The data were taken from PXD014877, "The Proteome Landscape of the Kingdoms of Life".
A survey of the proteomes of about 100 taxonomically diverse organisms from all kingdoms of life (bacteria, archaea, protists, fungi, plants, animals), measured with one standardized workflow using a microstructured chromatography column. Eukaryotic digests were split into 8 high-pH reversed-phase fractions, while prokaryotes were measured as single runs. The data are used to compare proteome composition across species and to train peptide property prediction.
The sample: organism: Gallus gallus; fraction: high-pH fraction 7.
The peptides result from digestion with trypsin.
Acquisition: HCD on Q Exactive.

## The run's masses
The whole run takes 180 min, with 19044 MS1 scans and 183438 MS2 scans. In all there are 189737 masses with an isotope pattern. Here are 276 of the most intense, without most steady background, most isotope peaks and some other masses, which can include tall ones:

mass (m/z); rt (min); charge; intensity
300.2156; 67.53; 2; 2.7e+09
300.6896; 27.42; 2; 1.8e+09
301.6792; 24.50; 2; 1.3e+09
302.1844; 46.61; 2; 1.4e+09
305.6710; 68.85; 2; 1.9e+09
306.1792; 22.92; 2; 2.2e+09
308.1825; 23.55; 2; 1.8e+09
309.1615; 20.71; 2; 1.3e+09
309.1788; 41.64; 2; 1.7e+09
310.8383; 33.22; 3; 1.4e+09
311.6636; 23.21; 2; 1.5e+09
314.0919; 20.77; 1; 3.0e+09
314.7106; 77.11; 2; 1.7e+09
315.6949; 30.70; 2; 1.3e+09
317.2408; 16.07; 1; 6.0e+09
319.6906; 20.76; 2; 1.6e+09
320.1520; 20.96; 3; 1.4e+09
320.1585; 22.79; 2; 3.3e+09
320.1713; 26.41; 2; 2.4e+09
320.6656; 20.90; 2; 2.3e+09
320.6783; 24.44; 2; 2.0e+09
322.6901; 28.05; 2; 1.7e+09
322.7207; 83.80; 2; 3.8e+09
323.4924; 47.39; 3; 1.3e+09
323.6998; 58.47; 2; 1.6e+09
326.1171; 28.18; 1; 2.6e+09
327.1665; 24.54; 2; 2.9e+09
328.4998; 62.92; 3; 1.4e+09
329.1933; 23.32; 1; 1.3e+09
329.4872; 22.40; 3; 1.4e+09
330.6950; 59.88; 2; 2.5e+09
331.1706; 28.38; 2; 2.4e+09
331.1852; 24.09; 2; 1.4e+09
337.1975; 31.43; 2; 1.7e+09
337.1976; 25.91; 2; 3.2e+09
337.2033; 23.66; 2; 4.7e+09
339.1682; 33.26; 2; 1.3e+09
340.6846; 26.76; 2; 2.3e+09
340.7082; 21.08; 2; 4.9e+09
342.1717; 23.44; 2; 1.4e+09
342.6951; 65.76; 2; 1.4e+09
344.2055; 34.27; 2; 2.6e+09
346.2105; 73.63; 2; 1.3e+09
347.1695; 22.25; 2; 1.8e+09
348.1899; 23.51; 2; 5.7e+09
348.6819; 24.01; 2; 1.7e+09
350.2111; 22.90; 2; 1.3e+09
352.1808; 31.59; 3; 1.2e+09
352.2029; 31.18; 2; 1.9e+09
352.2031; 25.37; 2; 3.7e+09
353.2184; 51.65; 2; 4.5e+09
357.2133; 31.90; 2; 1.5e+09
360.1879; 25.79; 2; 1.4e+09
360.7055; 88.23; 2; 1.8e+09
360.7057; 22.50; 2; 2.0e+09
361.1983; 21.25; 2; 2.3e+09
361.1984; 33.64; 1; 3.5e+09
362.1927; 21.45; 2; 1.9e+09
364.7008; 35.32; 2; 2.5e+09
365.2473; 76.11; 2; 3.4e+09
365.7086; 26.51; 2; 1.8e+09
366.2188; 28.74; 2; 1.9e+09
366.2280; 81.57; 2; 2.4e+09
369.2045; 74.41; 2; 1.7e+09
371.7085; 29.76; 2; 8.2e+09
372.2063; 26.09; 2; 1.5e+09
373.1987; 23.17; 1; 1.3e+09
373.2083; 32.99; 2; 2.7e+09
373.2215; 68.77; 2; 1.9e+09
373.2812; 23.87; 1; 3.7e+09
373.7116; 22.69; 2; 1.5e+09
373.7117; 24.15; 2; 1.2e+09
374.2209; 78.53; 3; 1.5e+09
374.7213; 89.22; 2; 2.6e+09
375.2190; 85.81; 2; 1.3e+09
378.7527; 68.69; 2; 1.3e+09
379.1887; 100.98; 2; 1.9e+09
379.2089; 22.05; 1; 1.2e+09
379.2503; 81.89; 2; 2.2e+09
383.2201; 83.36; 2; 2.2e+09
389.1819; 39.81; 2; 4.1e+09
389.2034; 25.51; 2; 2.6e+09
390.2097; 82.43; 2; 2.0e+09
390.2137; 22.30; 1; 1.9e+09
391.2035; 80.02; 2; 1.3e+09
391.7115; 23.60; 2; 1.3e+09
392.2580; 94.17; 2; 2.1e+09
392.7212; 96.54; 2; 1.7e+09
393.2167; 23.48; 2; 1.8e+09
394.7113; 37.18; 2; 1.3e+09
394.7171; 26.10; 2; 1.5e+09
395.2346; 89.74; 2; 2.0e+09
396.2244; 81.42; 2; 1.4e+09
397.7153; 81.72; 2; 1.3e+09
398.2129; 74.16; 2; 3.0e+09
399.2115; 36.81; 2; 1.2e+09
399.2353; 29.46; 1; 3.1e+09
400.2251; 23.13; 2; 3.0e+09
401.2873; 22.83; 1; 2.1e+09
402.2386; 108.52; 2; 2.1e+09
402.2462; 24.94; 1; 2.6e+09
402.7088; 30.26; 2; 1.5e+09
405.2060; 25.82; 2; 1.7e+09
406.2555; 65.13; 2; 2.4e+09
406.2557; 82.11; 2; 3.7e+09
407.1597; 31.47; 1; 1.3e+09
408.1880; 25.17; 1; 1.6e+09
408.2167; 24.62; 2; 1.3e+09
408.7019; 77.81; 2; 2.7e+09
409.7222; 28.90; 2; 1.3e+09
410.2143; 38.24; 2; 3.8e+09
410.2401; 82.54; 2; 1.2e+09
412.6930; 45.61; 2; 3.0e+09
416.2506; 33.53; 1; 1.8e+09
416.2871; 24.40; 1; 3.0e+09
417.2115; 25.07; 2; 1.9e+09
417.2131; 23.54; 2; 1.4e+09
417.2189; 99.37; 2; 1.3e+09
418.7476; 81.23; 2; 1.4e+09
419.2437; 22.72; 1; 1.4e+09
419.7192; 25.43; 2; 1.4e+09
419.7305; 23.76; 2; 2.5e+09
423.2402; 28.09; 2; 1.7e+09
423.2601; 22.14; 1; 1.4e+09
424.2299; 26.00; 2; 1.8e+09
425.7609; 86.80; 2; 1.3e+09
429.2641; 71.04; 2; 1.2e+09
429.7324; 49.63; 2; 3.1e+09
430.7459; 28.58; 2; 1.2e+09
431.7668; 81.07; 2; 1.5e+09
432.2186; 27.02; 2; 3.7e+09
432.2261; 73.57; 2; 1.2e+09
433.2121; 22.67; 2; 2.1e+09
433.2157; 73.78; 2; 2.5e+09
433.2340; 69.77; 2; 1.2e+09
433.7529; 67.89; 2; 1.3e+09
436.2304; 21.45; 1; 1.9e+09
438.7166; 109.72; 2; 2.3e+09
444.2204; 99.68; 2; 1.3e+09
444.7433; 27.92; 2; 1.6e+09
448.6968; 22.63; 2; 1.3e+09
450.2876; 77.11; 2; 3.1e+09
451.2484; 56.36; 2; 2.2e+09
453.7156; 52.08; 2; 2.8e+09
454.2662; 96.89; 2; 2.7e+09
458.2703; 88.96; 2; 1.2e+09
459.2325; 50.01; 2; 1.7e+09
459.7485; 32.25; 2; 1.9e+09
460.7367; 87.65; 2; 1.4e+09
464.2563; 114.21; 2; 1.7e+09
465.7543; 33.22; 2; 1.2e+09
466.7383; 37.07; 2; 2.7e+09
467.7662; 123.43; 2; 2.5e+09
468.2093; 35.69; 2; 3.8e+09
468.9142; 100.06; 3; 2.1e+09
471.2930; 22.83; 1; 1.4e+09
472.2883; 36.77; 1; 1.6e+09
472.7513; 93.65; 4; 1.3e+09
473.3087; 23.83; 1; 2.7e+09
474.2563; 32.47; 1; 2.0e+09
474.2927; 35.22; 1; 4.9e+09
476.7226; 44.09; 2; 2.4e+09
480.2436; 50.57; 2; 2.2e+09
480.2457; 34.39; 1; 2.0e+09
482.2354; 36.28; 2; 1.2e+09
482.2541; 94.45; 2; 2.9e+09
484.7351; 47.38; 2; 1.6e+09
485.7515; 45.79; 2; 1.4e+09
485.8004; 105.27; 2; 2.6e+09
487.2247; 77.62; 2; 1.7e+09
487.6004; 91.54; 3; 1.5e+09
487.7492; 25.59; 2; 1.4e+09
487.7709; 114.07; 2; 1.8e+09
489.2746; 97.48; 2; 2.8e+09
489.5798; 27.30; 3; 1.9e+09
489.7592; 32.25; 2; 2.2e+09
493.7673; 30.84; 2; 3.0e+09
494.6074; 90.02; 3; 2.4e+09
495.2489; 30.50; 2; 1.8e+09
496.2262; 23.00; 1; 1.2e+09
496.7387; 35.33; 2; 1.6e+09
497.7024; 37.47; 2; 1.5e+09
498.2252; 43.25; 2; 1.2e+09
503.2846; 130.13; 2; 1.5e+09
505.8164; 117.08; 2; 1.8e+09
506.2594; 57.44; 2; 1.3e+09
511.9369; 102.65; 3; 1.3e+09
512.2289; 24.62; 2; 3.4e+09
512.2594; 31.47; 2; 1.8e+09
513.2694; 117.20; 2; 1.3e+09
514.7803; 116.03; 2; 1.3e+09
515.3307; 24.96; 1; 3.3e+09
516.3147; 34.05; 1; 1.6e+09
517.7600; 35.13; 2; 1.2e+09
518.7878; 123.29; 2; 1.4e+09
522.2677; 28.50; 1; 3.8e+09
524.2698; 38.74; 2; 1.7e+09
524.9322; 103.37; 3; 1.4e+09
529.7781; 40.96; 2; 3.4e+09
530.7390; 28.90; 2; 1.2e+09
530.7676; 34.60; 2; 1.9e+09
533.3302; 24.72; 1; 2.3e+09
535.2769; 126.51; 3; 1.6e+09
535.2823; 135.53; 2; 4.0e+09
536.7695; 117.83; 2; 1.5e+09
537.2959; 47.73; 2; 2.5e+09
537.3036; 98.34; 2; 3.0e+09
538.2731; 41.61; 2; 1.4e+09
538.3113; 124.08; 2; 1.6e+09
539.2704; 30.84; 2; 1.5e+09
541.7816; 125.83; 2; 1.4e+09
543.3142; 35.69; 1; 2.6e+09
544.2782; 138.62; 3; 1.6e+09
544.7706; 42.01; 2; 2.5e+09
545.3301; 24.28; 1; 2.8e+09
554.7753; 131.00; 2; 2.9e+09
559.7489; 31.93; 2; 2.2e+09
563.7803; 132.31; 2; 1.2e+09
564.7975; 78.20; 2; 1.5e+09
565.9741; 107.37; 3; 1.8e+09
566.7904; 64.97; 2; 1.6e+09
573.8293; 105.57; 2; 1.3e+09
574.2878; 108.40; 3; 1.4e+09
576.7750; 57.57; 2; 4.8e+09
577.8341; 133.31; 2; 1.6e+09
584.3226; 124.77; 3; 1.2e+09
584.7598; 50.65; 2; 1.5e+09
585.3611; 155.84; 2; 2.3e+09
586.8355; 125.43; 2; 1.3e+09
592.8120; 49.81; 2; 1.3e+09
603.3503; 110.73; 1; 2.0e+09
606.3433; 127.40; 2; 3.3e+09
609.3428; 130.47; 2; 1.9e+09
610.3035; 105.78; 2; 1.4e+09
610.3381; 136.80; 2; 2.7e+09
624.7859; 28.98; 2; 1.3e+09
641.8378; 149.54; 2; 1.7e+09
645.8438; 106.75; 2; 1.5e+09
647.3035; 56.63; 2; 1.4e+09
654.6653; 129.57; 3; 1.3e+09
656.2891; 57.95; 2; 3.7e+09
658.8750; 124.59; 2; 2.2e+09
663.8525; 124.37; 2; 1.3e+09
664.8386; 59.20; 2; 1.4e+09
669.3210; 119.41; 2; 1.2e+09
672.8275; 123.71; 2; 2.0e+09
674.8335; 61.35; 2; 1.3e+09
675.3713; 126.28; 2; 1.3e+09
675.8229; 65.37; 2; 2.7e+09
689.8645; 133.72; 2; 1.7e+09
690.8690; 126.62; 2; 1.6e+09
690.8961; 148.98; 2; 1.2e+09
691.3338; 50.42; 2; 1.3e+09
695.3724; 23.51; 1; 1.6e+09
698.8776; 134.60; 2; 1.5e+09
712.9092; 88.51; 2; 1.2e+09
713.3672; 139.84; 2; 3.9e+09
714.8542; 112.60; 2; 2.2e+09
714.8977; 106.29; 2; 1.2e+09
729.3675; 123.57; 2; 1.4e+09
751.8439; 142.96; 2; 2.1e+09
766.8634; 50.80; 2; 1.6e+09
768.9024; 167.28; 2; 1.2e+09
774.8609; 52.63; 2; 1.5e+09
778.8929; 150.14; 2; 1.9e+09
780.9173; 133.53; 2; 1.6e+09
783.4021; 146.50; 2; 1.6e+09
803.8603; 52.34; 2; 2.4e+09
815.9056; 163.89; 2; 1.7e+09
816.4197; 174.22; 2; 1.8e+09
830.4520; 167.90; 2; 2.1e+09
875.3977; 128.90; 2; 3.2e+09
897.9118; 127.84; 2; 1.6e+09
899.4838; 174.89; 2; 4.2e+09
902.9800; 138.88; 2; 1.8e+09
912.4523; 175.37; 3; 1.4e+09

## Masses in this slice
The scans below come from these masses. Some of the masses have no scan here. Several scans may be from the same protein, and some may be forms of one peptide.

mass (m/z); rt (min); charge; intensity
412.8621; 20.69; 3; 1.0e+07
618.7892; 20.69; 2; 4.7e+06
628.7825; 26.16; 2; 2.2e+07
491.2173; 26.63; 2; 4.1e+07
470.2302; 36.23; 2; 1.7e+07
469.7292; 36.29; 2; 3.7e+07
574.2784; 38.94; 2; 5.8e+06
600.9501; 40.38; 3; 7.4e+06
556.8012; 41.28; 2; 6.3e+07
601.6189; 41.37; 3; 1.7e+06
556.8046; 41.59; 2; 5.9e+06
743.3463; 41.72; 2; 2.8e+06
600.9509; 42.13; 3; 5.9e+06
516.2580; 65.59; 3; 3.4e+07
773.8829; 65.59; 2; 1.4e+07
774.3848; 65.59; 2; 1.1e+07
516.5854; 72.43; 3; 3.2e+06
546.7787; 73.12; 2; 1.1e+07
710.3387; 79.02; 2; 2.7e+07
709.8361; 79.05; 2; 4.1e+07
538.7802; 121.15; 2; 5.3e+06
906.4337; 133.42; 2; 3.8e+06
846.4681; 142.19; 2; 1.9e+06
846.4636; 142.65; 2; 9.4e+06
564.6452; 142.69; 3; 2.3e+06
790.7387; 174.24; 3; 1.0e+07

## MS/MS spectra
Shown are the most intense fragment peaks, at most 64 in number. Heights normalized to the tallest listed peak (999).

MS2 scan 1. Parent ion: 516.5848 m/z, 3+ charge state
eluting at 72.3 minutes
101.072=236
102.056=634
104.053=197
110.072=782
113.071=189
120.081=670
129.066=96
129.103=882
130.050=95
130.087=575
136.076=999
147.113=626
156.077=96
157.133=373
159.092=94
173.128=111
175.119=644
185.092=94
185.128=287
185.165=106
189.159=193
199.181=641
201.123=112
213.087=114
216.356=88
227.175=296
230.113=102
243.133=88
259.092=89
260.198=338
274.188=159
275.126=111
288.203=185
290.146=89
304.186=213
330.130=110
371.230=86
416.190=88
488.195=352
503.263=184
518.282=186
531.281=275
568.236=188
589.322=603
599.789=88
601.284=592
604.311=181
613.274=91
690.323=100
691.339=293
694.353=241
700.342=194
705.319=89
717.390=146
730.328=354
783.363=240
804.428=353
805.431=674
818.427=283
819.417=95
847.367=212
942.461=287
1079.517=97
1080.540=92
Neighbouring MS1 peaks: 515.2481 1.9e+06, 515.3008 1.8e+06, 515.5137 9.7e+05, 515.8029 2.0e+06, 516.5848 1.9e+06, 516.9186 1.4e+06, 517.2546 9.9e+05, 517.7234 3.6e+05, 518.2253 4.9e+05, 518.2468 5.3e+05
Labelled peaks: {"y1 +K": 147.11, "y2 +L": 260.20, "y4 +EE": 518.28, "y5 +A": 589.32, "y7 +TQ": 818.43, "b4": 488.20, "b5 +L": 601.28, "b6 +E": 730.33, "b7++ +T": 416.19, "y1-H2O": 129.10, "y1-NH3": 130.09, "y3-H2O": 371.23, "y6-NH3": 700.34, "internal AEE": 330.13, "immonium Q": 101.07, "immonium E": 102.06}
Candidate: KN[Deamidated]DELETQAEELK - highly likely

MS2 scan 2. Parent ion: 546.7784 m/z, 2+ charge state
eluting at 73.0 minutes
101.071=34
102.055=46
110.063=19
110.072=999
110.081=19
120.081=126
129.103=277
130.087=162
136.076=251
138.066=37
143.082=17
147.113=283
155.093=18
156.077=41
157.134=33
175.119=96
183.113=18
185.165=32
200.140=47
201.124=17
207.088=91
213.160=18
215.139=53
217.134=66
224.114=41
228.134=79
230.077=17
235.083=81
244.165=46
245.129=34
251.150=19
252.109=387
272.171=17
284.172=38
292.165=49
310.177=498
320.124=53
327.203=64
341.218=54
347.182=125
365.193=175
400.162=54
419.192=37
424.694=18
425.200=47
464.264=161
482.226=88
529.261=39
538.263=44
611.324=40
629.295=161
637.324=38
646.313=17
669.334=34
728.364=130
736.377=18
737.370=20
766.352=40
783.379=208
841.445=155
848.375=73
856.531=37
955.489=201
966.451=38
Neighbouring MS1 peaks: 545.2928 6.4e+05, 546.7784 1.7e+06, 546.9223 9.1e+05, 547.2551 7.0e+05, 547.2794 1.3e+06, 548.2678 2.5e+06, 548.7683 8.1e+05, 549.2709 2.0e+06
Labelled peaks: {"y1 +K": 147.11, "y2 +Y": 310.18, "y3 +D": 425.20, "y4 +G": 482.23, "y5 +F": 629.30, "y6 +V": 728.36, "y7 +I": 841.45, "y8 +N": 955.49, "b2 +HN": 252.11, "b3 +I": 365.19, "b4 +V": 464.26, "b5 +F": 611.32, "b7 +GD": 783.38, "y1-H2O": 129.10, "y1-NH3": 130.09, "y2-H2O": 292.17, "b2-NH3": 235.08, "b3-H2O": 347.18, "b7-NH3": 766.35, "a2": 224.11, "parent-NH3++": 538.26, "internal IV-CO": 185.17, "internal NI-CO": 200.14, "internal IV": 213.16, "internal NI": 228.13, "internal FGD": 320.12, "internal NIV": 327.20, "internal VFGD": 419.19, "immonium H": 110.07, "immonium F": 120.08, "immonium Y": 136.08}
Candidate: HNIVFGDYK - almost certain

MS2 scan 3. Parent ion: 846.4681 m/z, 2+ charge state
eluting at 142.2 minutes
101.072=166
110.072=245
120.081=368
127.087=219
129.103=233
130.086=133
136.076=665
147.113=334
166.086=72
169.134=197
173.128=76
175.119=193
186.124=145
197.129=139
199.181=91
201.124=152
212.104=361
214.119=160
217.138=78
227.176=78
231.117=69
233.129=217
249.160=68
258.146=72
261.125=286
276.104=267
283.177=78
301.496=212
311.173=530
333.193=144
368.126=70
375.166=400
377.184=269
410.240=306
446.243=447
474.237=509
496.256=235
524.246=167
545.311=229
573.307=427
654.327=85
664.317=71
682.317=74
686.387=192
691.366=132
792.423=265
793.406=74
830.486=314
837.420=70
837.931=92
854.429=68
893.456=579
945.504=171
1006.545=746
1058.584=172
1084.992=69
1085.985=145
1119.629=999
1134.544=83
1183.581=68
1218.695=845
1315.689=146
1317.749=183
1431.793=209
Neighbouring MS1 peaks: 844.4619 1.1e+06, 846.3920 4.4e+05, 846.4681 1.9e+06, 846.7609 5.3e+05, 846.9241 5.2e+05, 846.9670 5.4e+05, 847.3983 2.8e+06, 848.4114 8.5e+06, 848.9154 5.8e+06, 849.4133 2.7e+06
Labelled peaks: {"y1 +K": 147.11, "y6": 691.37, "y7 +T": 792.42, "y8 +T": 893.46, "y9 +L": 1006.55, "y10 +I": 1119.63, "y11 +V": 1218.70, "y12 +V": 1317.75, "y13 +N": 1431.79, "b2 +YP": 261.13, "b3 +N": 375.17, "b4 +V": 474.24, "b5 +V": 573.31, "b6 +I": 686.39, "y1-H2O": 129.10, "y1-NH3": 130.09, "y2-H2O": 258.15, "a2": 233.13, "a4": 446.24, "a5": 545.31, "internal NV-CO": 186.12, "internal IL-CO": 199.18, "internal PN": 212.10, "internal NV": 214.12, "internal IL": 227.18, "internal PNV": 311.17, "internal PNVV": 410.24, "immonium Y": 136.08}
Candidate: YPNVVILTTSNITEK - almost certain

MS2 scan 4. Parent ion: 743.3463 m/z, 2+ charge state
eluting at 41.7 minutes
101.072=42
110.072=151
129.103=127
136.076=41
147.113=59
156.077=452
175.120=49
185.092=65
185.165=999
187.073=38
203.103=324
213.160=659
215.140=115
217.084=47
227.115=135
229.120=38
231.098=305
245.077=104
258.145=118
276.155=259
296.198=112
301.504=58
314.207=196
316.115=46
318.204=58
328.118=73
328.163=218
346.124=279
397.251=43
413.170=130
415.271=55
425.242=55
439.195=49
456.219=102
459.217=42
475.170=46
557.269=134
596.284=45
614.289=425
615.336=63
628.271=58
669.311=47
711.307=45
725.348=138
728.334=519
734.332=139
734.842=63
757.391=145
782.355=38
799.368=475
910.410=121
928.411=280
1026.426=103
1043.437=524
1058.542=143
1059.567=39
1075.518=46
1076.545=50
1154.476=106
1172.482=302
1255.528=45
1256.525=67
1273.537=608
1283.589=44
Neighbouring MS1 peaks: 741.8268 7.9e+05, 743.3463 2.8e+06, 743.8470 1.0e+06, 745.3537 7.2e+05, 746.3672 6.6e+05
Labelled peaks: {"y1 +H": 156.08, "y2 +A": 227.12, "y3 +T": 328.16, "y4 +Q": 456.22, "y5 +T": 557.27, "y6 +G": 614.29, "y7 +N": 728.33, "y8 +A": 799.37, "y9 +E": 928.41, "y10 +D": 1043.44, "y11 +E": 1172.48, "y12 +T": 1273.54, "b2 +VL": 213.16, "b3 +T": 314.21, "y4-NH3": 439.20, "y6-H2O": 596.28, "y7-NH3": 711.31, "y9-H2O": 910.41, "y10-NH3": 1026.43, "y11-H2O": 1154.48, "y12-H2O": 1255.53, "y12-H2O++": 628.27, "b3-H2O": 296.20, "b4-H2O": 425.24, "b6-H2O": 669.31, "a2": 185.17, "parent-H2O++": 734.33, "parent-NH3++": 734.84, "internal TE-CO": 203.10, "internal LT": 215.14, "internal ED-CO": 217.08, "internal TE": 231.10, "internal ED": 245.08, "internal DEA": 316.12, "internal TED": 346.12, "internal TEDE": 475.17, "immonium Q": 101.07, "immonium H": 110.07, "y12-H2O isotope": 1256.53}
Candidate: VLTEDEANGTQTAH - almost certain

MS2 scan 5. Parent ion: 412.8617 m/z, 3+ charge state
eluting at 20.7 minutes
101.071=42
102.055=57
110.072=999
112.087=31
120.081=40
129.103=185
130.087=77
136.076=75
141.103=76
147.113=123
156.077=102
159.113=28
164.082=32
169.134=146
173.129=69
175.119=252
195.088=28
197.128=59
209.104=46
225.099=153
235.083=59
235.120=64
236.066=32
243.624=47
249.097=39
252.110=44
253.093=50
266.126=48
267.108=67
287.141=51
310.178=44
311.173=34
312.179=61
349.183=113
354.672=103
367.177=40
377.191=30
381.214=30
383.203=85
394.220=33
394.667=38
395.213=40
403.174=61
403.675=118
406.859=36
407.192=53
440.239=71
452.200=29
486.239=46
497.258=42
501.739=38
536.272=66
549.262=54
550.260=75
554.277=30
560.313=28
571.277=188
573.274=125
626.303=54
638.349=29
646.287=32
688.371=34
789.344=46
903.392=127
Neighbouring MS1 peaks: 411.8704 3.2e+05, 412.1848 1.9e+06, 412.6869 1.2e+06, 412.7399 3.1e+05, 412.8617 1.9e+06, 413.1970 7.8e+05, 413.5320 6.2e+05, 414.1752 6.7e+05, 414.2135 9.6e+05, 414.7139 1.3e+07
Labelled peaks: {"y1 +R": 175.12, "y3 +SS": 349.18, "y4 +H": 486.24, "y4++": 243.62, "y5 +S": 573.27, "y5++": 287.14, "y7 +SE": 789.34, "y8 +N": 903.39, "y8++": 452.20, "y9++ +V": 501.74, "y10++ +P": 550.26, "y10+++": 367.18, "b2 +HP": 235.12, "parent-H2O+++": 406.86, "internal PV-CO": 169.13, "internal PV": 197.13, "internal SH": 225.10, "internal PVN": 311.17, "immonium E": 102.06, "immonium H": 110.07, "immonium R-NH3": 112.09, "parent-H2O+++ isotope": 407.19}
Candidate: HPVNSESHSSR - almost certain

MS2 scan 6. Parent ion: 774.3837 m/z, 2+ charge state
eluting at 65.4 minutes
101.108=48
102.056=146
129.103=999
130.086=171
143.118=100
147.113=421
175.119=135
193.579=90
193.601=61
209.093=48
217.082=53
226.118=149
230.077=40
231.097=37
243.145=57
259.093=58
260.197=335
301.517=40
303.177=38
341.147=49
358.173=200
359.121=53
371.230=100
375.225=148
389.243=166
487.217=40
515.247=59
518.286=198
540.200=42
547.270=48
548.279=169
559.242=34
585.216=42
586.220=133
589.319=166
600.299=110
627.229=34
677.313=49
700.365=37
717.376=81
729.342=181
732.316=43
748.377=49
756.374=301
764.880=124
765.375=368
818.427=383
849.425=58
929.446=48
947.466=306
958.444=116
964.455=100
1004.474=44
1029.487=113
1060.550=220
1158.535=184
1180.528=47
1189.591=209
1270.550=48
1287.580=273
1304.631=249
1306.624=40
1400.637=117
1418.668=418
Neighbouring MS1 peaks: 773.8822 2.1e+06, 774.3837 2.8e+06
Labelled peaks: {"y1 +K": 147.11, "y2 +L": 260.20, "y3 +E": 389.24, "y4 +E": 518.29, "y5 +A": 589.32, "y6 +Q": 717.38, "y7 +T": 818.43, "y8 +E": 947.47, "y9 +L": 1060.55, "y10 +E": 1189.59, "y11 +D": 1304.63, "y12 +N": 1418.67, "b2 +KN": 243.15, "b3 +D": 358.17, "b4 +E": 487.22, "b5 +L": 600.30, "b6 +E": 729.34, "b8 +TQ": 958.44, "b9 +A": 1029.49, "b9++": 515.25, "b10 +E": 1158.54, "b11 +E": 1287.58, "b12 +L": 1400.64, "y1-H2O": 129.10, "y1-NH3": 130.09, "y3-H2O": 371.23, "y6-NH3": 700.37, "y8-H2O": 929.45, "b2-NH3": 226.12, "b3-NH3": 341.15, "b11-NH3": 1270.55, "a1": 101.11, "parent-H2O++": 764.88, "parent-NH3++": 765.38, "internal ND": 230.08, "internal ET": 231.10, "internal EE": 259.09, "internal NDE": 359.12, "immonium E": 102.06}
Candidate: KNDELETQAEELK at M+1 - almost certain

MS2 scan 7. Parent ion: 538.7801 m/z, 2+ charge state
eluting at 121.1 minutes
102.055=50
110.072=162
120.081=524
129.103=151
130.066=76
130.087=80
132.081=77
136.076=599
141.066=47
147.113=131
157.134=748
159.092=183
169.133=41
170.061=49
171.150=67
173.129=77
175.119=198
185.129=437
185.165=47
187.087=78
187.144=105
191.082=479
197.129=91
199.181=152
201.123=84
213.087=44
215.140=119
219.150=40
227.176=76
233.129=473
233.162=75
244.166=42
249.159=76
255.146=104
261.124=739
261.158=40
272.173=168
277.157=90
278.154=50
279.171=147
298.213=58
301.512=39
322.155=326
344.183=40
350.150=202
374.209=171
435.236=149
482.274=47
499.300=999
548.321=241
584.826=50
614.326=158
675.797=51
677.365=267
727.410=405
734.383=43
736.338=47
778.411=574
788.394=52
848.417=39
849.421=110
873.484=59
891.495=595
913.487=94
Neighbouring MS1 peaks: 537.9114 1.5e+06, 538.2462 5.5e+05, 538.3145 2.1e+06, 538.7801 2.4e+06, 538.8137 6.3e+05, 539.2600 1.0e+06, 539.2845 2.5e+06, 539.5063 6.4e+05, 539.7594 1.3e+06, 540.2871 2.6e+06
Labelled peaks: {"y1 +R": 175.12, "y4 +PNL": 499.30, "y5 +D": 614.33, "y6 +L": 727.41, "y7 +W": 913.49, "b2 +YW": 350.15, "y4-NH3": 482.27, "a2": 322.16, "a3": 435.24, "immonium Y": 136.08, "immonium W": 159.09}
Candidate: YWLDPNLR - almost certain

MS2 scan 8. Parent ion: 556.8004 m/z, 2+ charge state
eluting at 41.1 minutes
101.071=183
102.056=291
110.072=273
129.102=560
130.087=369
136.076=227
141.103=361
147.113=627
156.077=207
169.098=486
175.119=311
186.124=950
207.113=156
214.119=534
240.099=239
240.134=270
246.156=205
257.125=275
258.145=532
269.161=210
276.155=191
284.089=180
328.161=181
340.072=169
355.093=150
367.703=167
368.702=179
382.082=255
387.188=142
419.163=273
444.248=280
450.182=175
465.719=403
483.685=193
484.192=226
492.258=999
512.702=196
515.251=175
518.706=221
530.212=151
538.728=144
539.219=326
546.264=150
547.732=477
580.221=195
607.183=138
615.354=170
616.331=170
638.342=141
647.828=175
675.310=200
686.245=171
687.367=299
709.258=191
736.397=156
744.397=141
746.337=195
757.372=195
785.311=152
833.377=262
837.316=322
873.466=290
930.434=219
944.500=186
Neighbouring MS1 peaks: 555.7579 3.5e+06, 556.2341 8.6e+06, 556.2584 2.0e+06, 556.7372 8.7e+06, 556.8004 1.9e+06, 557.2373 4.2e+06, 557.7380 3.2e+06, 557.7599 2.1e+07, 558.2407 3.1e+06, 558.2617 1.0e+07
Labelled peaks: {"y1 +K": 147.11, "y2 +E": 276.16, "y4 +PA": 444.25, "y6 +TA": 616.33, "y7 +A": 687.37, "y9 +SV": 873.47, "y10 +A": 944.50, "b2 +AP": 169.10, "b3 +A": 240.13, "y1-H2O": 129.10, "y1-NH3": 130.09, "y2-H2O": 258.15, "a2": 141.10, "immonium E": 102.06}
Candidate: APASVATAPAEK - almost certain

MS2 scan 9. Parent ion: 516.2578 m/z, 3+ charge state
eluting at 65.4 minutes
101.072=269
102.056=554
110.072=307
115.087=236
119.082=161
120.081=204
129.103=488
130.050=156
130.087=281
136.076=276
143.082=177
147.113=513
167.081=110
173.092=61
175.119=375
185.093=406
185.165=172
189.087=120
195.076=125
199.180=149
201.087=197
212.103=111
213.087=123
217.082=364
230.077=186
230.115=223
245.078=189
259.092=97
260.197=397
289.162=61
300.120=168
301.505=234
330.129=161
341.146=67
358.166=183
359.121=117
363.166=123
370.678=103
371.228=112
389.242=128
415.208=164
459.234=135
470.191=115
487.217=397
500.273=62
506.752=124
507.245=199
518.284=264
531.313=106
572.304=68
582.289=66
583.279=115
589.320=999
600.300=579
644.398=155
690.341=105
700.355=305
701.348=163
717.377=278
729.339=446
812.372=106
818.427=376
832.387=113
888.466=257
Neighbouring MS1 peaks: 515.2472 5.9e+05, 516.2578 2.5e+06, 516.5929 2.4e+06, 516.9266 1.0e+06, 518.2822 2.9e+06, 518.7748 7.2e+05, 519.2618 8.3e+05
Relative to scan 1, the neutral mass is about 0.98 Da lighter. The peaks in common include scan 1's y1, y2, y4, y5 and y7. Moved by the same mass: scan 1's b4 to 487.22, b5 to 600.30, b6 to 729.34.
Labelled peaks: {"y1 +K": 147.11, "y2 +L": 260.20, "y3 +E": 389.24, "y4 +E": 518.28, "y5 +A": 589.32, "y6 +Q": 717.38, "y7 +T": 818.43, "b4": 487.22, "b5 +L": 600.30, "b6 +E": 729.34, "y1-H2O": 129.10, "y1-NH3": 130.09, "y3-H2O": 371.23, "y4-H2O": 500.27, "y6-NH3": 700.36, "b3-NH3": 341.15, "b4-NH3": 470.19, "b5-H2O": 582.29, "b5-NH3": 583.28, "b7-H2O": 812.37, "a5": 572.30, "a6": 701.35, "internal AE-CO": 173.09, "internal AE": 201.09, "internal TQ-H2O": 212.10, "internal DE-CO": 217.08, "internal ND": 230.08, "internal TQ": 230.12, "internal DE": 245.08, "internal EE": 259.09, "internal AEE": 330.13, "internal NDE": 359.12, "immonium Q": 101.07, "immonium E": 102.06}
Candidate: KNDELETQAEELK - almost certain

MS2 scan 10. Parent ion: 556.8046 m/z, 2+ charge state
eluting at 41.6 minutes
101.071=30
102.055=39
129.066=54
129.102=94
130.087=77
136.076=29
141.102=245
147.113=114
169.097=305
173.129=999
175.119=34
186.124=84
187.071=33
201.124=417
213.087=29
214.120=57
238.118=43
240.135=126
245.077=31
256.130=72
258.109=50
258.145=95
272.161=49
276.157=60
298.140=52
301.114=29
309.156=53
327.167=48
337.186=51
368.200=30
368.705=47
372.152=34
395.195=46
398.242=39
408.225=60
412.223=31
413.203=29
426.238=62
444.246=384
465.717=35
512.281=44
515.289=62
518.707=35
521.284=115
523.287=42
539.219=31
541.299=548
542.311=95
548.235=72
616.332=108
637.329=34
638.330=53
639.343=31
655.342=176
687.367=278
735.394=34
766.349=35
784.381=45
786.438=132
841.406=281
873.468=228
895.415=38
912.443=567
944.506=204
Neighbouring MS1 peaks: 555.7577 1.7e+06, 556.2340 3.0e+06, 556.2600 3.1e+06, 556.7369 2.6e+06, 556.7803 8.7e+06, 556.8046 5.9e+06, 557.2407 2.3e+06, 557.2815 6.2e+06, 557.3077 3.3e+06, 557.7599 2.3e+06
The same precursor as scan 8. Shared peaks include scan 8's b3, y1, y2, y4, y6, y7, y9 and y10.
Labelled peaks: {"y1 +K": 147.11, "y2 +E": 276.16, "y4 +PA": 444.25, "y5 +A": 515.29, "y6 +T": 616.33, "y7 +A": 687.37, "y8 +V": 786.44, "y9 +S": 873.47, "y10 +A": 944.51, "y11++ +P": 521.28, "b2 +AP": 169.10, "b3 +A": 240.14, "b4 +S": 327.17, "b5 +V": 426.24, "y1-H2O": 129.10, "y1-NH3": 130.09, "y2-H2O": 258.15, "y11-H2O++": 512.28, "b4-H2O": 309.16, "b5-H2O": 408.23, "a2": 141.10, "a5": 398.24, "internal PAS-H2O": 238.12, "internal PAS": 256.13, "internal VAT": 272.16, "internal PAE": 298.14, "immonium E": 102.06}
Candidate: APASVATAPAEK - highly likely

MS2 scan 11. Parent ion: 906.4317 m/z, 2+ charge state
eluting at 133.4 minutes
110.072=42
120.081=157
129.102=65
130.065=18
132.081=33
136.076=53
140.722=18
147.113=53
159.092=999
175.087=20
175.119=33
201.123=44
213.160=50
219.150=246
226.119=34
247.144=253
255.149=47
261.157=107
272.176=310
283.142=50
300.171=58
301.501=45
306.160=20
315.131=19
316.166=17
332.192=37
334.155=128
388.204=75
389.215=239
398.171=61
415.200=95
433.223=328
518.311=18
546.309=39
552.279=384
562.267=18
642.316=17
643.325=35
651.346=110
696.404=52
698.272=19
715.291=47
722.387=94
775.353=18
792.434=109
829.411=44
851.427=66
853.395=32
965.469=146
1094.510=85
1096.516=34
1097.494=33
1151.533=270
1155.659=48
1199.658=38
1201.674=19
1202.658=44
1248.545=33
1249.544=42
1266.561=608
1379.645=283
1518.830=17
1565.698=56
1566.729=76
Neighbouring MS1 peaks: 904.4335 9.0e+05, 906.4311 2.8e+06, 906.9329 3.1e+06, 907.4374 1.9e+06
Labelled peaks: {"y1 +K": 147.11, "y2 +N": 261.16, "y3 +A": 332.19, "y4 +G": 389.22, "y5 +Y": 552.28, "y6 +V": 651.35, "y7 +A": 722.39, "y8 +E": 851.43, "y9 +N": 965.47, "y10 +E": 1094.51, "y11 +G": 1151.53, "y12 +D": 1266.56, "y13 +I": 1379.65, "b2 +VF": 247.14, "b3 +W": 433.22, "b4 +I": 546.31, "y1-H2O": 129.10, "y12-H2O": 1248.55, "y12-NH3": 1249.54, "b5-H2O": 643.33, "a2": 219.15, "a4": 518.31, "internal WI-CO": 272.18, "internal WI": 300.17, "internal FW-CO": 306.16, "internal NEA": 315.13, "internal FW": 334.16, "internal WID": 415.20, "internal FWID": 562.27, "immonium F": 120.08, "immonium Y": 136.08, "immonium W": 159.09}
Candidate: VFWIDGENEAVYGANK - almost certain

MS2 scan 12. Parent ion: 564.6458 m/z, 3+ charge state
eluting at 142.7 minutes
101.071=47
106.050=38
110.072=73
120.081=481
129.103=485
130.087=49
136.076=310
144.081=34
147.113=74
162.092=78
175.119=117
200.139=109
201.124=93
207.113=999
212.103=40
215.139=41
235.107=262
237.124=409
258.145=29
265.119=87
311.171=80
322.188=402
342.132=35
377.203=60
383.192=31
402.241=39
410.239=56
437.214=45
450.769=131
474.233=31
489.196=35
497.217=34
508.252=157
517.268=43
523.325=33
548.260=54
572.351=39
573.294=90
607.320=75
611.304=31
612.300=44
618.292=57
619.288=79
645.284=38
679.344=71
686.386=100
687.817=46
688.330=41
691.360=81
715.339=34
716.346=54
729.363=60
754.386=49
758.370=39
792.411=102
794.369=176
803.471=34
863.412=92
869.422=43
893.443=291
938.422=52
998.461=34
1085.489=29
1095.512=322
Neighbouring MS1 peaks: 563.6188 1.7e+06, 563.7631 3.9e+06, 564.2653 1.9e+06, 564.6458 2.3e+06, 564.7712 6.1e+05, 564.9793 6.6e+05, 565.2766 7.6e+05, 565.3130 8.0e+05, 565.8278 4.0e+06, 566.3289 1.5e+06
The same neutral mass as scan 3, at another charge. The peaks in common include that scan's b4, b5, b6, y1, y6, y7 and y8.
Labelled peaks: {"y1 +K": 147.11, "y3 +TE": 377.20, "y6 +SNI": 691.36, "y7 +T": 792.41, "y8 +T": 893.44, "b4": 474.23, "b5 +V": 573.29, "b6 +I": 686.39, "y1-H2O": 129.10, "y1-NH3": 130.09, "y2-H2O": 258.15, "immonium Y": 136.08}
Candidate: YPNVVILTTSNITEK - almost certain

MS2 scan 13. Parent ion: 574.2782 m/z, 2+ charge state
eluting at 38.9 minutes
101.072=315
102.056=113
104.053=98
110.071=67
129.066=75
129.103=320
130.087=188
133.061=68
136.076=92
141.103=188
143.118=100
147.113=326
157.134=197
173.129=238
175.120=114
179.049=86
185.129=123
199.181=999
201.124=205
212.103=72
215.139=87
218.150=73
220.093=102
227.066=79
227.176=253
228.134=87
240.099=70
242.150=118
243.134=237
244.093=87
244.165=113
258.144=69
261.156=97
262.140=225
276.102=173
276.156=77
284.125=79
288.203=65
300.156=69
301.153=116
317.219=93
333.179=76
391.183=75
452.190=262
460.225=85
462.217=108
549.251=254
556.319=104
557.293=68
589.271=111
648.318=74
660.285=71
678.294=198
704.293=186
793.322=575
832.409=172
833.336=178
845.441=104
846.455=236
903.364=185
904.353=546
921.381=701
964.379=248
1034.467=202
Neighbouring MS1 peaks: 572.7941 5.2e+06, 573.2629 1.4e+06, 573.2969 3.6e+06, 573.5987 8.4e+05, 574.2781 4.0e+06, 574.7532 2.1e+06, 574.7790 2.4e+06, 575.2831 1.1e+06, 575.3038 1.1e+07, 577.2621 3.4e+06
Labelled peaks: {"y1 +K": 147.11, "y2 +D": 262.14, "y3 +E": 391.18, "y4 +A": 462.22, "y5 +S": 549.25, "y6 +E": 678.29, "y7 +D": 793.32, "y8 +Q": 921.38, "y9 +L": 1034.47, "b2 +LL": 227.18, "y1-H2O": 129.10, "y1-NH3": 130.09, "y6-H2O": 660.29, "y8-H2O": 903.36, "y8-NH3": 904.35, "y8-H2O++": 452.19, "a2": 199.18, "internal LQ": 242.15, "internal QD": 244.09, "immonium Q": 101.07, "immonium E": 102.06}
Candidate: LLQDESAEDK - almost certain

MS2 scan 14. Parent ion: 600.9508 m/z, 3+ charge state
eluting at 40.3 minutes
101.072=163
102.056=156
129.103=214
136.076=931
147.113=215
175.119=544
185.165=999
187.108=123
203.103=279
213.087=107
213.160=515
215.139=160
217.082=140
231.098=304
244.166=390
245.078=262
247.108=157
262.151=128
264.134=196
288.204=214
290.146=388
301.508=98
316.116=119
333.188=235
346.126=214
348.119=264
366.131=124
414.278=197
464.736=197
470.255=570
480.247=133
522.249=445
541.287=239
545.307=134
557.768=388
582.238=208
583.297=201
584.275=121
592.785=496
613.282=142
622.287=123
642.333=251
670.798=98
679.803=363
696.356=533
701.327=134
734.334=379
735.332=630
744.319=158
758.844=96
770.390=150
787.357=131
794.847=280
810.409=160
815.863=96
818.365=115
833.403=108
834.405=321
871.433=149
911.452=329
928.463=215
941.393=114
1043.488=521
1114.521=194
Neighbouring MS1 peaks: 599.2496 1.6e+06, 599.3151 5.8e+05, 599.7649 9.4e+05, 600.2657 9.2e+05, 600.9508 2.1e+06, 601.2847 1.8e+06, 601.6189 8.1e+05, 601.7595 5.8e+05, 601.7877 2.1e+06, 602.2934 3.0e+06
Compared with scan 4, the neutral mass is about 315.15 Da heavier. The peaks in common include that scan's b2. Shifted by that mass: that scan's y7 to 1043.49 (y10 here), y8 to 1114.52 (y11 here).
Labelled peaks: {"y1 +R": 175.12, "y2 +S": 262.15, "y3 +A": 333.19, "y4 +H": 470.26, "y5 +A": 541.29, "y6 +T": 642.33, "y7 +Q": 770.39, "y8 +T": 871.43, "y9 +G": 928.46, "y9++": 464.74, "y10 +N[Deamidated]": 1043.49, "y10++": 522.25, "y11 +A": 1114.52, "y11++": 557.77, "y12++ +E": 622.29, "y13++ +D": 679.80, "y14++ +E": 744.32, "y15++ +T": 794.85, "b2 +VL": 213.16, "y12-H2O++": 613.28, "y13-H2O++": 670.80, "a2": 185.17, "internal TE-CO": 203.10, "internal TE-H2O": 213.09, "internal LT": 215.14, "internal ED-CO": 217.08, "internal TE": 231.10, "internal ED": 245.08, "internal DEA": 316.12, "internal TED": 346.13, "immonium Q": 101.07, "immonium E": 102.06}
Candidate: VLTEDEAN[Deamidated]GTQTAHASR - almost certain

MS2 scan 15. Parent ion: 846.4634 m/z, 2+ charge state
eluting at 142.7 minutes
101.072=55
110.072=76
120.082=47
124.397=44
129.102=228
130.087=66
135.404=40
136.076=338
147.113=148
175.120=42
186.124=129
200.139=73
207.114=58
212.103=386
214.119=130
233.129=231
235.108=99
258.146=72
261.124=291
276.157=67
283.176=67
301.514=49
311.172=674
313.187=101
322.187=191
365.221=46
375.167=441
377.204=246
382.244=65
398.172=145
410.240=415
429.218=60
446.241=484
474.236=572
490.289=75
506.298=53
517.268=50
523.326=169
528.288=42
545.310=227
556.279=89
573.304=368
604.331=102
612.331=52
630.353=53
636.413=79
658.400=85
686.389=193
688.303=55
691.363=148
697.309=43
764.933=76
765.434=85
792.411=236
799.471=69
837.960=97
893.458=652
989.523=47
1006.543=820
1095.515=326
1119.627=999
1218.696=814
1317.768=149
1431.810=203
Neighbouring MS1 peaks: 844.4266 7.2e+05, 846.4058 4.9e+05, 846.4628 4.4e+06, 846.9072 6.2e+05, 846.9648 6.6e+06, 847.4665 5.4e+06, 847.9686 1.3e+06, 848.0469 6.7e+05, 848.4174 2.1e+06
Same neutral mass as scan 12, at another charge and at about the same time. Recurring here: that scan's b4, b5, b6, y1, y3, y6, y7 and y8.
Labelled peaks: {"y1 +K": 147.11, "y2 +E": 276.16, "y3 +T": 377.20, "y4 +I": 490.29, "y5 +N": 604.33, "y6 +S": 691.36, "y7 +T": 792.41, "y8 +T": 893.46, "y9 +L": 1006.54, "y10 +I": 1119.63, "y11 +V": 1218.70, "y12 +V": 1317.77, "y13 +N": 1431.81, "y14++ +P": 764.93, "b2 +YP": 261.12, "b3 +N": 375.17, "b4 +V": 474.24, "b5 +V": 573.30, "b6 +I": 686.39, "b7 +L": 799.47, "y1-H2O": 129.10, "y1-NH3": 130.09, "y2-H2O": 258.15, "y9-NH3": 989.52, "b5-NH3": 556.28, "a2": 233.13, "a4": 446.24, "a5": 545.31, "parent-NH3++": 837.96, "internal NV-CO": 186.12, "internal PN": 212.10, "internal NV": 214.12, "internal PNV": 311.17, "internal NVV": 313.19, "internal PNVV": 410.24, "internal PNVVI": 523.33, "internal PNVVIL": 636.41, "immonium Y": 136.08, "y14++ isotope": 765.43}
Candidate: YPNVVILTTSNITEK - almost certain

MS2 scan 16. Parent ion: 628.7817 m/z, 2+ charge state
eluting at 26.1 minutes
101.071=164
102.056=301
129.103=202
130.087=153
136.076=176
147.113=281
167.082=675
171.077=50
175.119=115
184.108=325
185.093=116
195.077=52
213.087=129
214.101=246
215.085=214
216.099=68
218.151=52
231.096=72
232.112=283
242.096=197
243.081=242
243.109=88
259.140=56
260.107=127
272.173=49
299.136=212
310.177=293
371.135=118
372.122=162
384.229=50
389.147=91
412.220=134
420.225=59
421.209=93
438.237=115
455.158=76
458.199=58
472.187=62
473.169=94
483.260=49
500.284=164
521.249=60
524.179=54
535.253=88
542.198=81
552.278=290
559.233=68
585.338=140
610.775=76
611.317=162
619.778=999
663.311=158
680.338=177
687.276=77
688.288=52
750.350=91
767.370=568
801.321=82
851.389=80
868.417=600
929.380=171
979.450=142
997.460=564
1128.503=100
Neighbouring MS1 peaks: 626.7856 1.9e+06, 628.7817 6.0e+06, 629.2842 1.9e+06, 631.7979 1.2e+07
Labelled peaks: {"y1 +K": 147.11, "y2 +Y": 310.18, "y3 +Q": 438.24, "y4 +N": 552.28, "y5 +Q": 680.34, "y6 +S": 767.37, "y7 +T": 868.42, "y8 +E": 997.46, "y9 +M": 1128.50, "b2 +QM": 260.11, "b3 +E": 389.15, "y1-H2O": 129.10, "y1-NH3": 130.09, "y3-H2O": 420.23, "y3-NH3": 421.21, "y4-NH3": 535.25, "y5-NH3": 663.31, "y6-NH3": 750.35, "y7-NH3": 851.39, "y8-H2O": 979.45, "b2-H2O": 242.10, "b2-NH3": 243.08, "b3-H2O": 371.14, "b3-NH3": 372.12, "b4-H2O": 472.19, "b4-NH3": 473.17, "b6-H2O": 687.28, "b7-H2O": 801.32, "b8-H2O": 929.38, "a1": 101.07, "a2": 232.11, "parent-H2O++": 619.78, "internal ET-H2O": 213.09, "internal SQ": 216.10, "internal ET": 231.10, "internal QN": 243.11, "internal SQNQ": 458.20, "immonium E": 102.06, "immonium Y": 136.08}
Candidate: QMETSQNQYK - almost certain

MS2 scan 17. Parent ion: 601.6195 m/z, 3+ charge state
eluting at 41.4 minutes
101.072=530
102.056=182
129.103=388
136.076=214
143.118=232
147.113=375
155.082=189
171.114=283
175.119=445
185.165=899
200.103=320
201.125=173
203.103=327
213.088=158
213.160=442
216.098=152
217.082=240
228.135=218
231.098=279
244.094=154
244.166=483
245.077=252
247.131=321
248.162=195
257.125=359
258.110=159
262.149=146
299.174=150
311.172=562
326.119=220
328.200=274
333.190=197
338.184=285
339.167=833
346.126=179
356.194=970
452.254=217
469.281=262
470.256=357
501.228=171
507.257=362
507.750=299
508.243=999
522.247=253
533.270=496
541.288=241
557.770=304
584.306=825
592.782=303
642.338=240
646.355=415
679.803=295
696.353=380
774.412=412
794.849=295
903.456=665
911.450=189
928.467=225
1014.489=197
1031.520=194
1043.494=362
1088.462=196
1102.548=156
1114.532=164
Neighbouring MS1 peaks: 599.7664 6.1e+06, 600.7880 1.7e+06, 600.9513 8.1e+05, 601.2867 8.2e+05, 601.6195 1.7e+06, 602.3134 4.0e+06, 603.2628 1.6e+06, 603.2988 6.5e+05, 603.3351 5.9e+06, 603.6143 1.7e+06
Labelled peaks: {"y1 +R": 175.12, "y2 +S": 262.15, "y3 +A": 333.19, "y5 +AH": 541.29, "y6 +T": 642.34, "y9 +GTQ": 928.47, "y10 +N[Deamidated]": 1043.49, "y10++": 522.25, "y11 +A": 1114.53, "y11++": 557.77, "y13++ +DE": 679.80, "y15++ +TE": 794.85, "b2 +VL": 213.16, "y9-NH3": 911.45, "a2": 185.17, "internal AN[Deamidated]G": 244.09, "internal TED": 346.13, "immonium Q": 101.07, "immonium E": 102.06}
Candidate: VLTEDEAN[Deamidated]GTQTAHASR at M+2 - more likely than not

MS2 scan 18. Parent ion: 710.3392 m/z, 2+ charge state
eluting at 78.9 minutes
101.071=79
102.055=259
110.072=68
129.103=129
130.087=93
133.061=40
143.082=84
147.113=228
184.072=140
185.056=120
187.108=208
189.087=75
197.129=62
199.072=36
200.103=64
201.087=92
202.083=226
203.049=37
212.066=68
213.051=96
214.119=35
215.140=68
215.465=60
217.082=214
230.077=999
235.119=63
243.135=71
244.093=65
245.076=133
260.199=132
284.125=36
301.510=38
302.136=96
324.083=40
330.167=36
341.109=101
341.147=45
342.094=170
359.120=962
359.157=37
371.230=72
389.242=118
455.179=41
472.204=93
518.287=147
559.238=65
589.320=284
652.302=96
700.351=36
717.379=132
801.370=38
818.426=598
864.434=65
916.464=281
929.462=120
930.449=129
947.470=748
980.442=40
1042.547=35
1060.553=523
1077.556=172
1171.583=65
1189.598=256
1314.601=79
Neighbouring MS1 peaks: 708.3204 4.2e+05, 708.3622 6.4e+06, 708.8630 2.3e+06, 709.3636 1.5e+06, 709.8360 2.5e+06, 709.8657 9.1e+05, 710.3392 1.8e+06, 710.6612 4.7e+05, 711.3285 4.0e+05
Labelled peaks: {"y1 +K": 147.11, "y2 +L": 260.20, "y3 +E": 389.24, "y4 +E": 518.29, "y5 +A": 589.32, "y6 +Q": 717.38, "y7 +T": 818.43, "y8 +E": 947.47, "y9 +L": 1060.55, "y10 +E": 1189.60, "b2 +ND": 230.08, "b3 +E": 359.12, "b4 +L": 472.20, "y1-H2O": 129.10, "y1-NH3": 130.09, "y3-H2O": 371.23, "y6-NH3": 700.35, "y8-H2O": 929.46, "y8-NH3": 930.45, "y9-H2O": 1042.55, "y10-H2O": 1171.58, "b2-H2O": 212.07, "b2-NH3": 213.05, "b3-H2O": 341.11, "b3-NH3": 342.09, "b4-NH3": 455.18, "a2": 202.08, "internal QA": 200.10, "internal AE": 201.09, "internal EL-CO": 215.14, "internal DE-CO": 217.08, "internal EL": 243.14, "internal DE": 245.08, "internal ETQ-H2O": 341.15, "internal ETQ": 359.16, "immonium Q": 101.07, "immonium E": 102.06}
Candidate: NDELETQAEELK at M+1 - almost certain

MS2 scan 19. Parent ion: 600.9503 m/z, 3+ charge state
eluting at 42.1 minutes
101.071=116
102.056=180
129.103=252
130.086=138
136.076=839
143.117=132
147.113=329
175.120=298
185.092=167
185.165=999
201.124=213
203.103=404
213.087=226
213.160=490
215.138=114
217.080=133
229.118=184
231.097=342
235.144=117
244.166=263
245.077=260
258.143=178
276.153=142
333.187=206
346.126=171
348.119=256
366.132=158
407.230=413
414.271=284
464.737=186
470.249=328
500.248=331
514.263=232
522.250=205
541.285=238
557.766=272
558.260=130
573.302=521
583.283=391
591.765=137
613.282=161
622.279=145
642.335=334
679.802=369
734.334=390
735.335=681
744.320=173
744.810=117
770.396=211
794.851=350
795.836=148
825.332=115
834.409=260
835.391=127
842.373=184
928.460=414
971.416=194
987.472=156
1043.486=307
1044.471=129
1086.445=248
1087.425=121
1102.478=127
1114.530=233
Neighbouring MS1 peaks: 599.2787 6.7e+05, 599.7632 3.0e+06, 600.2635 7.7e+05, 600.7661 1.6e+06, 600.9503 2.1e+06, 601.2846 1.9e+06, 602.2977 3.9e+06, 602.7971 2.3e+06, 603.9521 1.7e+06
Same precursor as scan 14, but 2 min later. Recurring here: scan 14's y10, y10++, y11, y11++, y12++, y13++, y14++ and y15++.
Labelled peaks: {"y1 +R": 175.12, "y3 +AS": 333.19, "y4 +H": 470.25, "y5 +A": 541.29, "y6 +T": 642.34, "y7 +Q": 770.40, "y9 +GT": 928.46, "y9++": 464.74, "y10 +N[Deamidated]": 1043.49, "y10++": 522.25, "y11 +A": 1114.53, "y11++": 557.77, "y12++ +E": 622.28, "y13++ +D": 679.80, "y14++ +E": 744.32, "y15++ +T": 794.85, "b2 +VL": 213.16, "y12-H2O++": 613.28, "y16-H2O++": 842.37, "a2": 185.17, "internal TED": 346.13, "immonium Q": 101.07, "immonium E": 102.06}
Candidate: VLTEDEAN[Deamidated]GTQTAHASR - almost certain

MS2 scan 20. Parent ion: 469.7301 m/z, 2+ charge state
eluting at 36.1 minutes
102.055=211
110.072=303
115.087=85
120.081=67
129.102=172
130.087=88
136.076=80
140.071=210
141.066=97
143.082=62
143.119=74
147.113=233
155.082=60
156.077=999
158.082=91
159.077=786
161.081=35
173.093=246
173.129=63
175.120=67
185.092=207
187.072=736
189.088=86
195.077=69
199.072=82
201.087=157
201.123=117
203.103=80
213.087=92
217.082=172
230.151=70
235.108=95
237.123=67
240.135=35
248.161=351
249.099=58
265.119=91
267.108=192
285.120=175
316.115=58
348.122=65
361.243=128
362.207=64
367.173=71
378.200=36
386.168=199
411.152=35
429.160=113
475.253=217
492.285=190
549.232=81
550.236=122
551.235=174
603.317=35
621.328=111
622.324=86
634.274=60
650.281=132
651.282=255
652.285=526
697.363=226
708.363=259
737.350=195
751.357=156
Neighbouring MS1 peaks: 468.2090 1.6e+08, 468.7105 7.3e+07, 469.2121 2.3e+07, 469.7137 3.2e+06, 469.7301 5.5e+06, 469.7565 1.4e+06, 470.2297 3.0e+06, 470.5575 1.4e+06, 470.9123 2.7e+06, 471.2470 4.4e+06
Labelled peaks: {"y1 +K": 147.11, "y2 +T": 248.16, "y3 +I": 361.24, "y4 +M": 492.29, "y5 +E": 621.33, "y6 +S": 708.36, "y1-H2O": 129.10, "y1-NH3": 130.09, "y2-H2O": 230.15, "y5-H2O": 603.32, "b2-H2O": 213.09, "b4-H2O": 429.16, "a1": 102.06, "a2": 203.10, "internal SEM": 348.12}
Candidate: ETSEMITK - almost certain

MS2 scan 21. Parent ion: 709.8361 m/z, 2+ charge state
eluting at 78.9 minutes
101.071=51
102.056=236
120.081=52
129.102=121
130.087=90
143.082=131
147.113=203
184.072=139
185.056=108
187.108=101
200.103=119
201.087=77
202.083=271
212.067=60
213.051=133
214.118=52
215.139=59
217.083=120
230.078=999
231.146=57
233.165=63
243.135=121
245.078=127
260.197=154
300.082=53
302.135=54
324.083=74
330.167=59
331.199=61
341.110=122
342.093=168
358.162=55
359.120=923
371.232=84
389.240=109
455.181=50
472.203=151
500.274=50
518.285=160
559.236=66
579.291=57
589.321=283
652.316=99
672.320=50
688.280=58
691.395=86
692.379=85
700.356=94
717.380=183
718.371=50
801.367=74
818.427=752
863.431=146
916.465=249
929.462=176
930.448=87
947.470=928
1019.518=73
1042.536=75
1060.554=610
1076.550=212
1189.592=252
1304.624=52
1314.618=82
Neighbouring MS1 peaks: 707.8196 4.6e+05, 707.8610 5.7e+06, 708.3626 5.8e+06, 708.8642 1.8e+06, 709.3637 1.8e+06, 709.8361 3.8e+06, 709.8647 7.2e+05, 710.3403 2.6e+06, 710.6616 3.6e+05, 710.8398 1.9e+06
Against scan 9, this peptide measures about 128.09 Da lighter. Shared peaks include scan 9's y1, y2, y3, y4, y5, y6 and y7. Shifted by that mass: that scan's b4 to 359.12 (b3 here), b5 to 472.20 (b4 here).
Labelled peaks: {"y1 +K": 147.11, "y2 +L": 260.20, "y3 +E": 389.24, "y4 +E": 518.29, "y5 +A": 589.32, "y6 +Q": 717.38, "y7 +T": 818.43, "y8 +E": 947.47, "y9 +L": 1060.55, "y10 +E": 1189.59, "y11 +D": 1304.62, "b2 +ND": 230.08, "b3 +E": 359.12, "b4 +L": 472.20, "y1-H2O": 129.10, "y1-NH3": 130.09, "y3-H2O": 371.23, "y4-H2O": 500.27, "y6-NH3": 700.36, "y8-H2O": 929.46, "y8-NH3": 930.45, "y9-H2O": 1042.54, "b2-H2O": 212.07, "b2-NH3": 213.05, "b3-H2O": 341.11, "b3-NH3": 342.09, "b4-NH3": 455.18, "a2": 202.08, "internal QA": 200.10, "internal AE": 201.09, "internal EL-CO": 215.14, "internal DE-CO": 217.08, "internal EL": 243.14, "internal DE": 245.08, "internal DEL": 358.16, "immonium Q": 101.07, "immonium E": 102.06}
Candidate: NDELETQAEELK - almost certain

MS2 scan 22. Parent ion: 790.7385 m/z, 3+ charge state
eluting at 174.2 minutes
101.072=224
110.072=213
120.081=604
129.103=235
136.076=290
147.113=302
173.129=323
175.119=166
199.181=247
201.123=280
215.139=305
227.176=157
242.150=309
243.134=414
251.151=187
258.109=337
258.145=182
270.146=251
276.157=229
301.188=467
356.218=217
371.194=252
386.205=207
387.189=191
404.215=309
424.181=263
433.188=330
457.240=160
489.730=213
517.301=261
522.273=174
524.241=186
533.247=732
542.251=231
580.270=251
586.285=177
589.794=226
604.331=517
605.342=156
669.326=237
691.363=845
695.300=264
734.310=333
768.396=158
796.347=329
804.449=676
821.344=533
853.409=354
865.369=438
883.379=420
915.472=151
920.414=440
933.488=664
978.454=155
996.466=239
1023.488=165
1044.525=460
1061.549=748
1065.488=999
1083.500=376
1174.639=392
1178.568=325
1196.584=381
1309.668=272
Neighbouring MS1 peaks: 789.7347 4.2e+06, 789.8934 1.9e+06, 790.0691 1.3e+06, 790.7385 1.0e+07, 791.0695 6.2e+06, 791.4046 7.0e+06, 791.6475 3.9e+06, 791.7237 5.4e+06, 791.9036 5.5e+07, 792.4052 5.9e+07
Labelled peaks: {"y1 +K": 147.11, "y2 +E": 276.16, "y3 +Q": 404.22, "y4 +L": 517.30, "y5 +S": 604.33, "y6 +S": 691.36, "y7 +I": 804.45, "y8 +E": 933.49, "y9 +Q": 1061.55, "y10 +L": 1174.64, "b2 +HI": 251.15, "b5 +DDV": 580.27, "b6 +D": 695.30, "b7 +T": 796.35, "b8 +S": 883.38, "b9 +L": 996.47, "b10 +S": 1083.50, "b10++": 542.25, "b11 +L": 1196.58, "b12 +L": 1309.67, "y1-H2O": 129.10, "y2-H2O": 258.15, "y3-H2O": 386.21, "y3-NH3": 387.19, "y8-H2O": 915.47, "y9-NH3": 1044.53, "y9-H2O++": 522.27, "b8-H2O": 865.37, "b8-H2O++": 433.19, "b9-H2O": 978.45, "b9-H2O++": 489.73, "b10-H2O": 1065.49, "b10-H2O++": 533.25, "b11-H2O": 1178.57, "b11-H2O++": 589.79, "internal SL-CO": 173.13, "internal LL-CO": 199.18, "internal SL": 201.12, "internal LL": 227.18, "internal LQ": 242.15, "internal QE": 258.11, "internal LQE": 371.19, "immonium Q": 101.07, "immonium H": 110.07}
Candidate: HIDDVDTSLSLLQEISSLQEK - almost certain
Probably mixed in: ELLFYPPYVETVVSGESC[Carbamidomethyl]PGK, charge 3, m/z 791.06; its peaks: b2 243.13, y3 301.19, b3 356.22, y8 821.34, y9 920.41

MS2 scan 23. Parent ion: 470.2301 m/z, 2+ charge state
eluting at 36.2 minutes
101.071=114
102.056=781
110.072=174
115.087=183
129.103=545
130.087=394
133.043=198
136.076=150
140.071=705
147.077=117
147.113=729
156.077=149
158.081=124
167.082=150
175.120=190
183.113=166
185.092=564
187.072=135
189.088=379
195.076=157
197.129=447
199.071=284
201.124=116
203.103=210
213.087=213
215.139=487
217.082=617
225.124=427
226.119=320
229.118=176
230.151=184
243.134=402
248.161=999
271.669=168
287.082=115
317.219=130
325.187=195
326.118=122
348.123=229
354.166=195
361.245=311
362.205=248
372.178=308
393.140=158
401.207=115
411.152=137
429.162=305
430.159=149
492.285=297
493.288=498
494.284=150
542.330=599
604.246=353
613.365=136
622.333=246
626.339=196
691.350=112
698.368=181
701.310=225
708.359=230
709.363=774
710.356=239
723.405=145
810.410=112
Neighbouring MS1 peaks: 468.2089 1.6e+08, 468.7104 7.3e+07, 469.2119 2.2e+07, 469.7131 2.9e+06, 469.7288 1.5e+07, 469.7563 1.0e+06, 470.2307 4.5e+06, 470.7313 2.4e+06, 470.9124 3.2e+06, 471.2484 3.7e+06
Labelled peaks: {"y1 +K": 147.11, "y2 +T": 248.16, "y3 +I": 361.25, "y4 +M": 492.29, "y6 +SE": 708.36, "y1-H2O": 129.10, "y1-NH3": 130.09, "y2-H2O": 230.15, "b2-H2O": 213.09, "b4-H2O": 429.16, "a1": 102.06, "a2": 203.10, "internal SEM": 348.12, "y6 isotope": 709.36}
Candidate: ETSEMITK at M+1 - almost certain

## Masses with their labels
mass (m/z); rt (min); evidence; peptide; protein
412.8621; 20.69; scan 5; HPVNSESHSSR; PTDSS1
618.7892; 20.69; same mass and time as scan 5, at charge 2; HPVNSESHSSR; PTDSS1
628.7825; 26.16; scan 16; QMETSQNQYK; CLIP1
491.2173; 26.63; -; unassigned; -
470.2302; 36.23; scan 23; ETSEMITK at M+1; CLIP1
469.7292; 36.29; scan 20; ETSEMITK; CLIP1
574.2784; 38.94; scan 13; LLQDESAEDK; CLIP1
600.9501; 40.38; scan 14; VLTEDEAN[Deamidated]GTQTAHASR; CLIP1
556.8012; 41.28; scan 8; APASVATAPAEK; CLIP1
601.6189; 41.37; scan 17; VLTEDEAN[Deamidated]GTQTAHASR at M+2 (uncertain); CLIP1, if the peptide is right
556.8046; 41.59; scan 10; APASVATAPAEK; CLIP1
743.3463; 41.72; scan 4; VLTEDEANGTQTAH; CLIP1
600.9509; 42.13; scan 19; VLTEDEAN[Deamidated]GTQTAHASR; CLIP1
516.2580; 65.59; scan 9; KNDELETQAEELK; CLIP1
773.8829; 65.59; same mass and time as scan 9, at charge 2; KNDELETQAEELK; CLIP1
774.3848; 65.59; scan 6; KNDELETQAEELK at M+1; CLIP1
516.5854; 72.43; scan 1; KN[Deamidated]DELETQAEELK; CLIP1
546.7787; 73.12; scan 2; HNIVFGDYK; TRIP13
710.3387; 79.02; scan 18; NDELETQAEELK at M+1; CLIP1
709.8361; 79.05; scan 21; NDELETQAEELK; CLIP1
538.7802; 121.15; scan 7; YWLDPNLR; PTDSS1
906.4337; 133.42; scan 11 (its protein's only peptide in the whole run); VFWIDGENEAVYGANK; VLDLR (rests on one peptide)
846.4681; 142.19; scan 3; YPNVVILTTSNITEK; TRIP13
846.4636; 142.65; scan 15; YPNVVILTTSNITEK; TRIP13
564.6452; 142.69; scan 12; YPNVVILTTSNITEK; TRIP13
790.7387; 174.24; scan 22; HIDDVDTSLSLLQEISSLQEK; CLIP1

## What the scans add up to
- Scans 1, 4, 6, 8, 9, 10, 13, 14, 16, 18, 19, 20, 21, 22 and 23: 9 peptides of CAP-Gly domain-containing linker protein 1 (CLIP1, O42184). These scans cover residues 25-36, 129-145, 528-548, 998-1007, 1016-1023, 1048-1060 and 1306-1315 of its 1433 residues. Scan 17 may belong here too.
- Scans 2, 3, 12 and 15: 2 peptides of Pachytene checkpoint protein 2 homolog (TRIP13, E1C6Q1). These scans cover residues 49-57 and 290-304 of its 432 residues.
- Scans 5 and 7: 2 peptides of Phosphatidylserine synthase 1 (PTDSS1, Q5ZM65). These scans cover residues 131-138 and 446-456 of its 473 residues.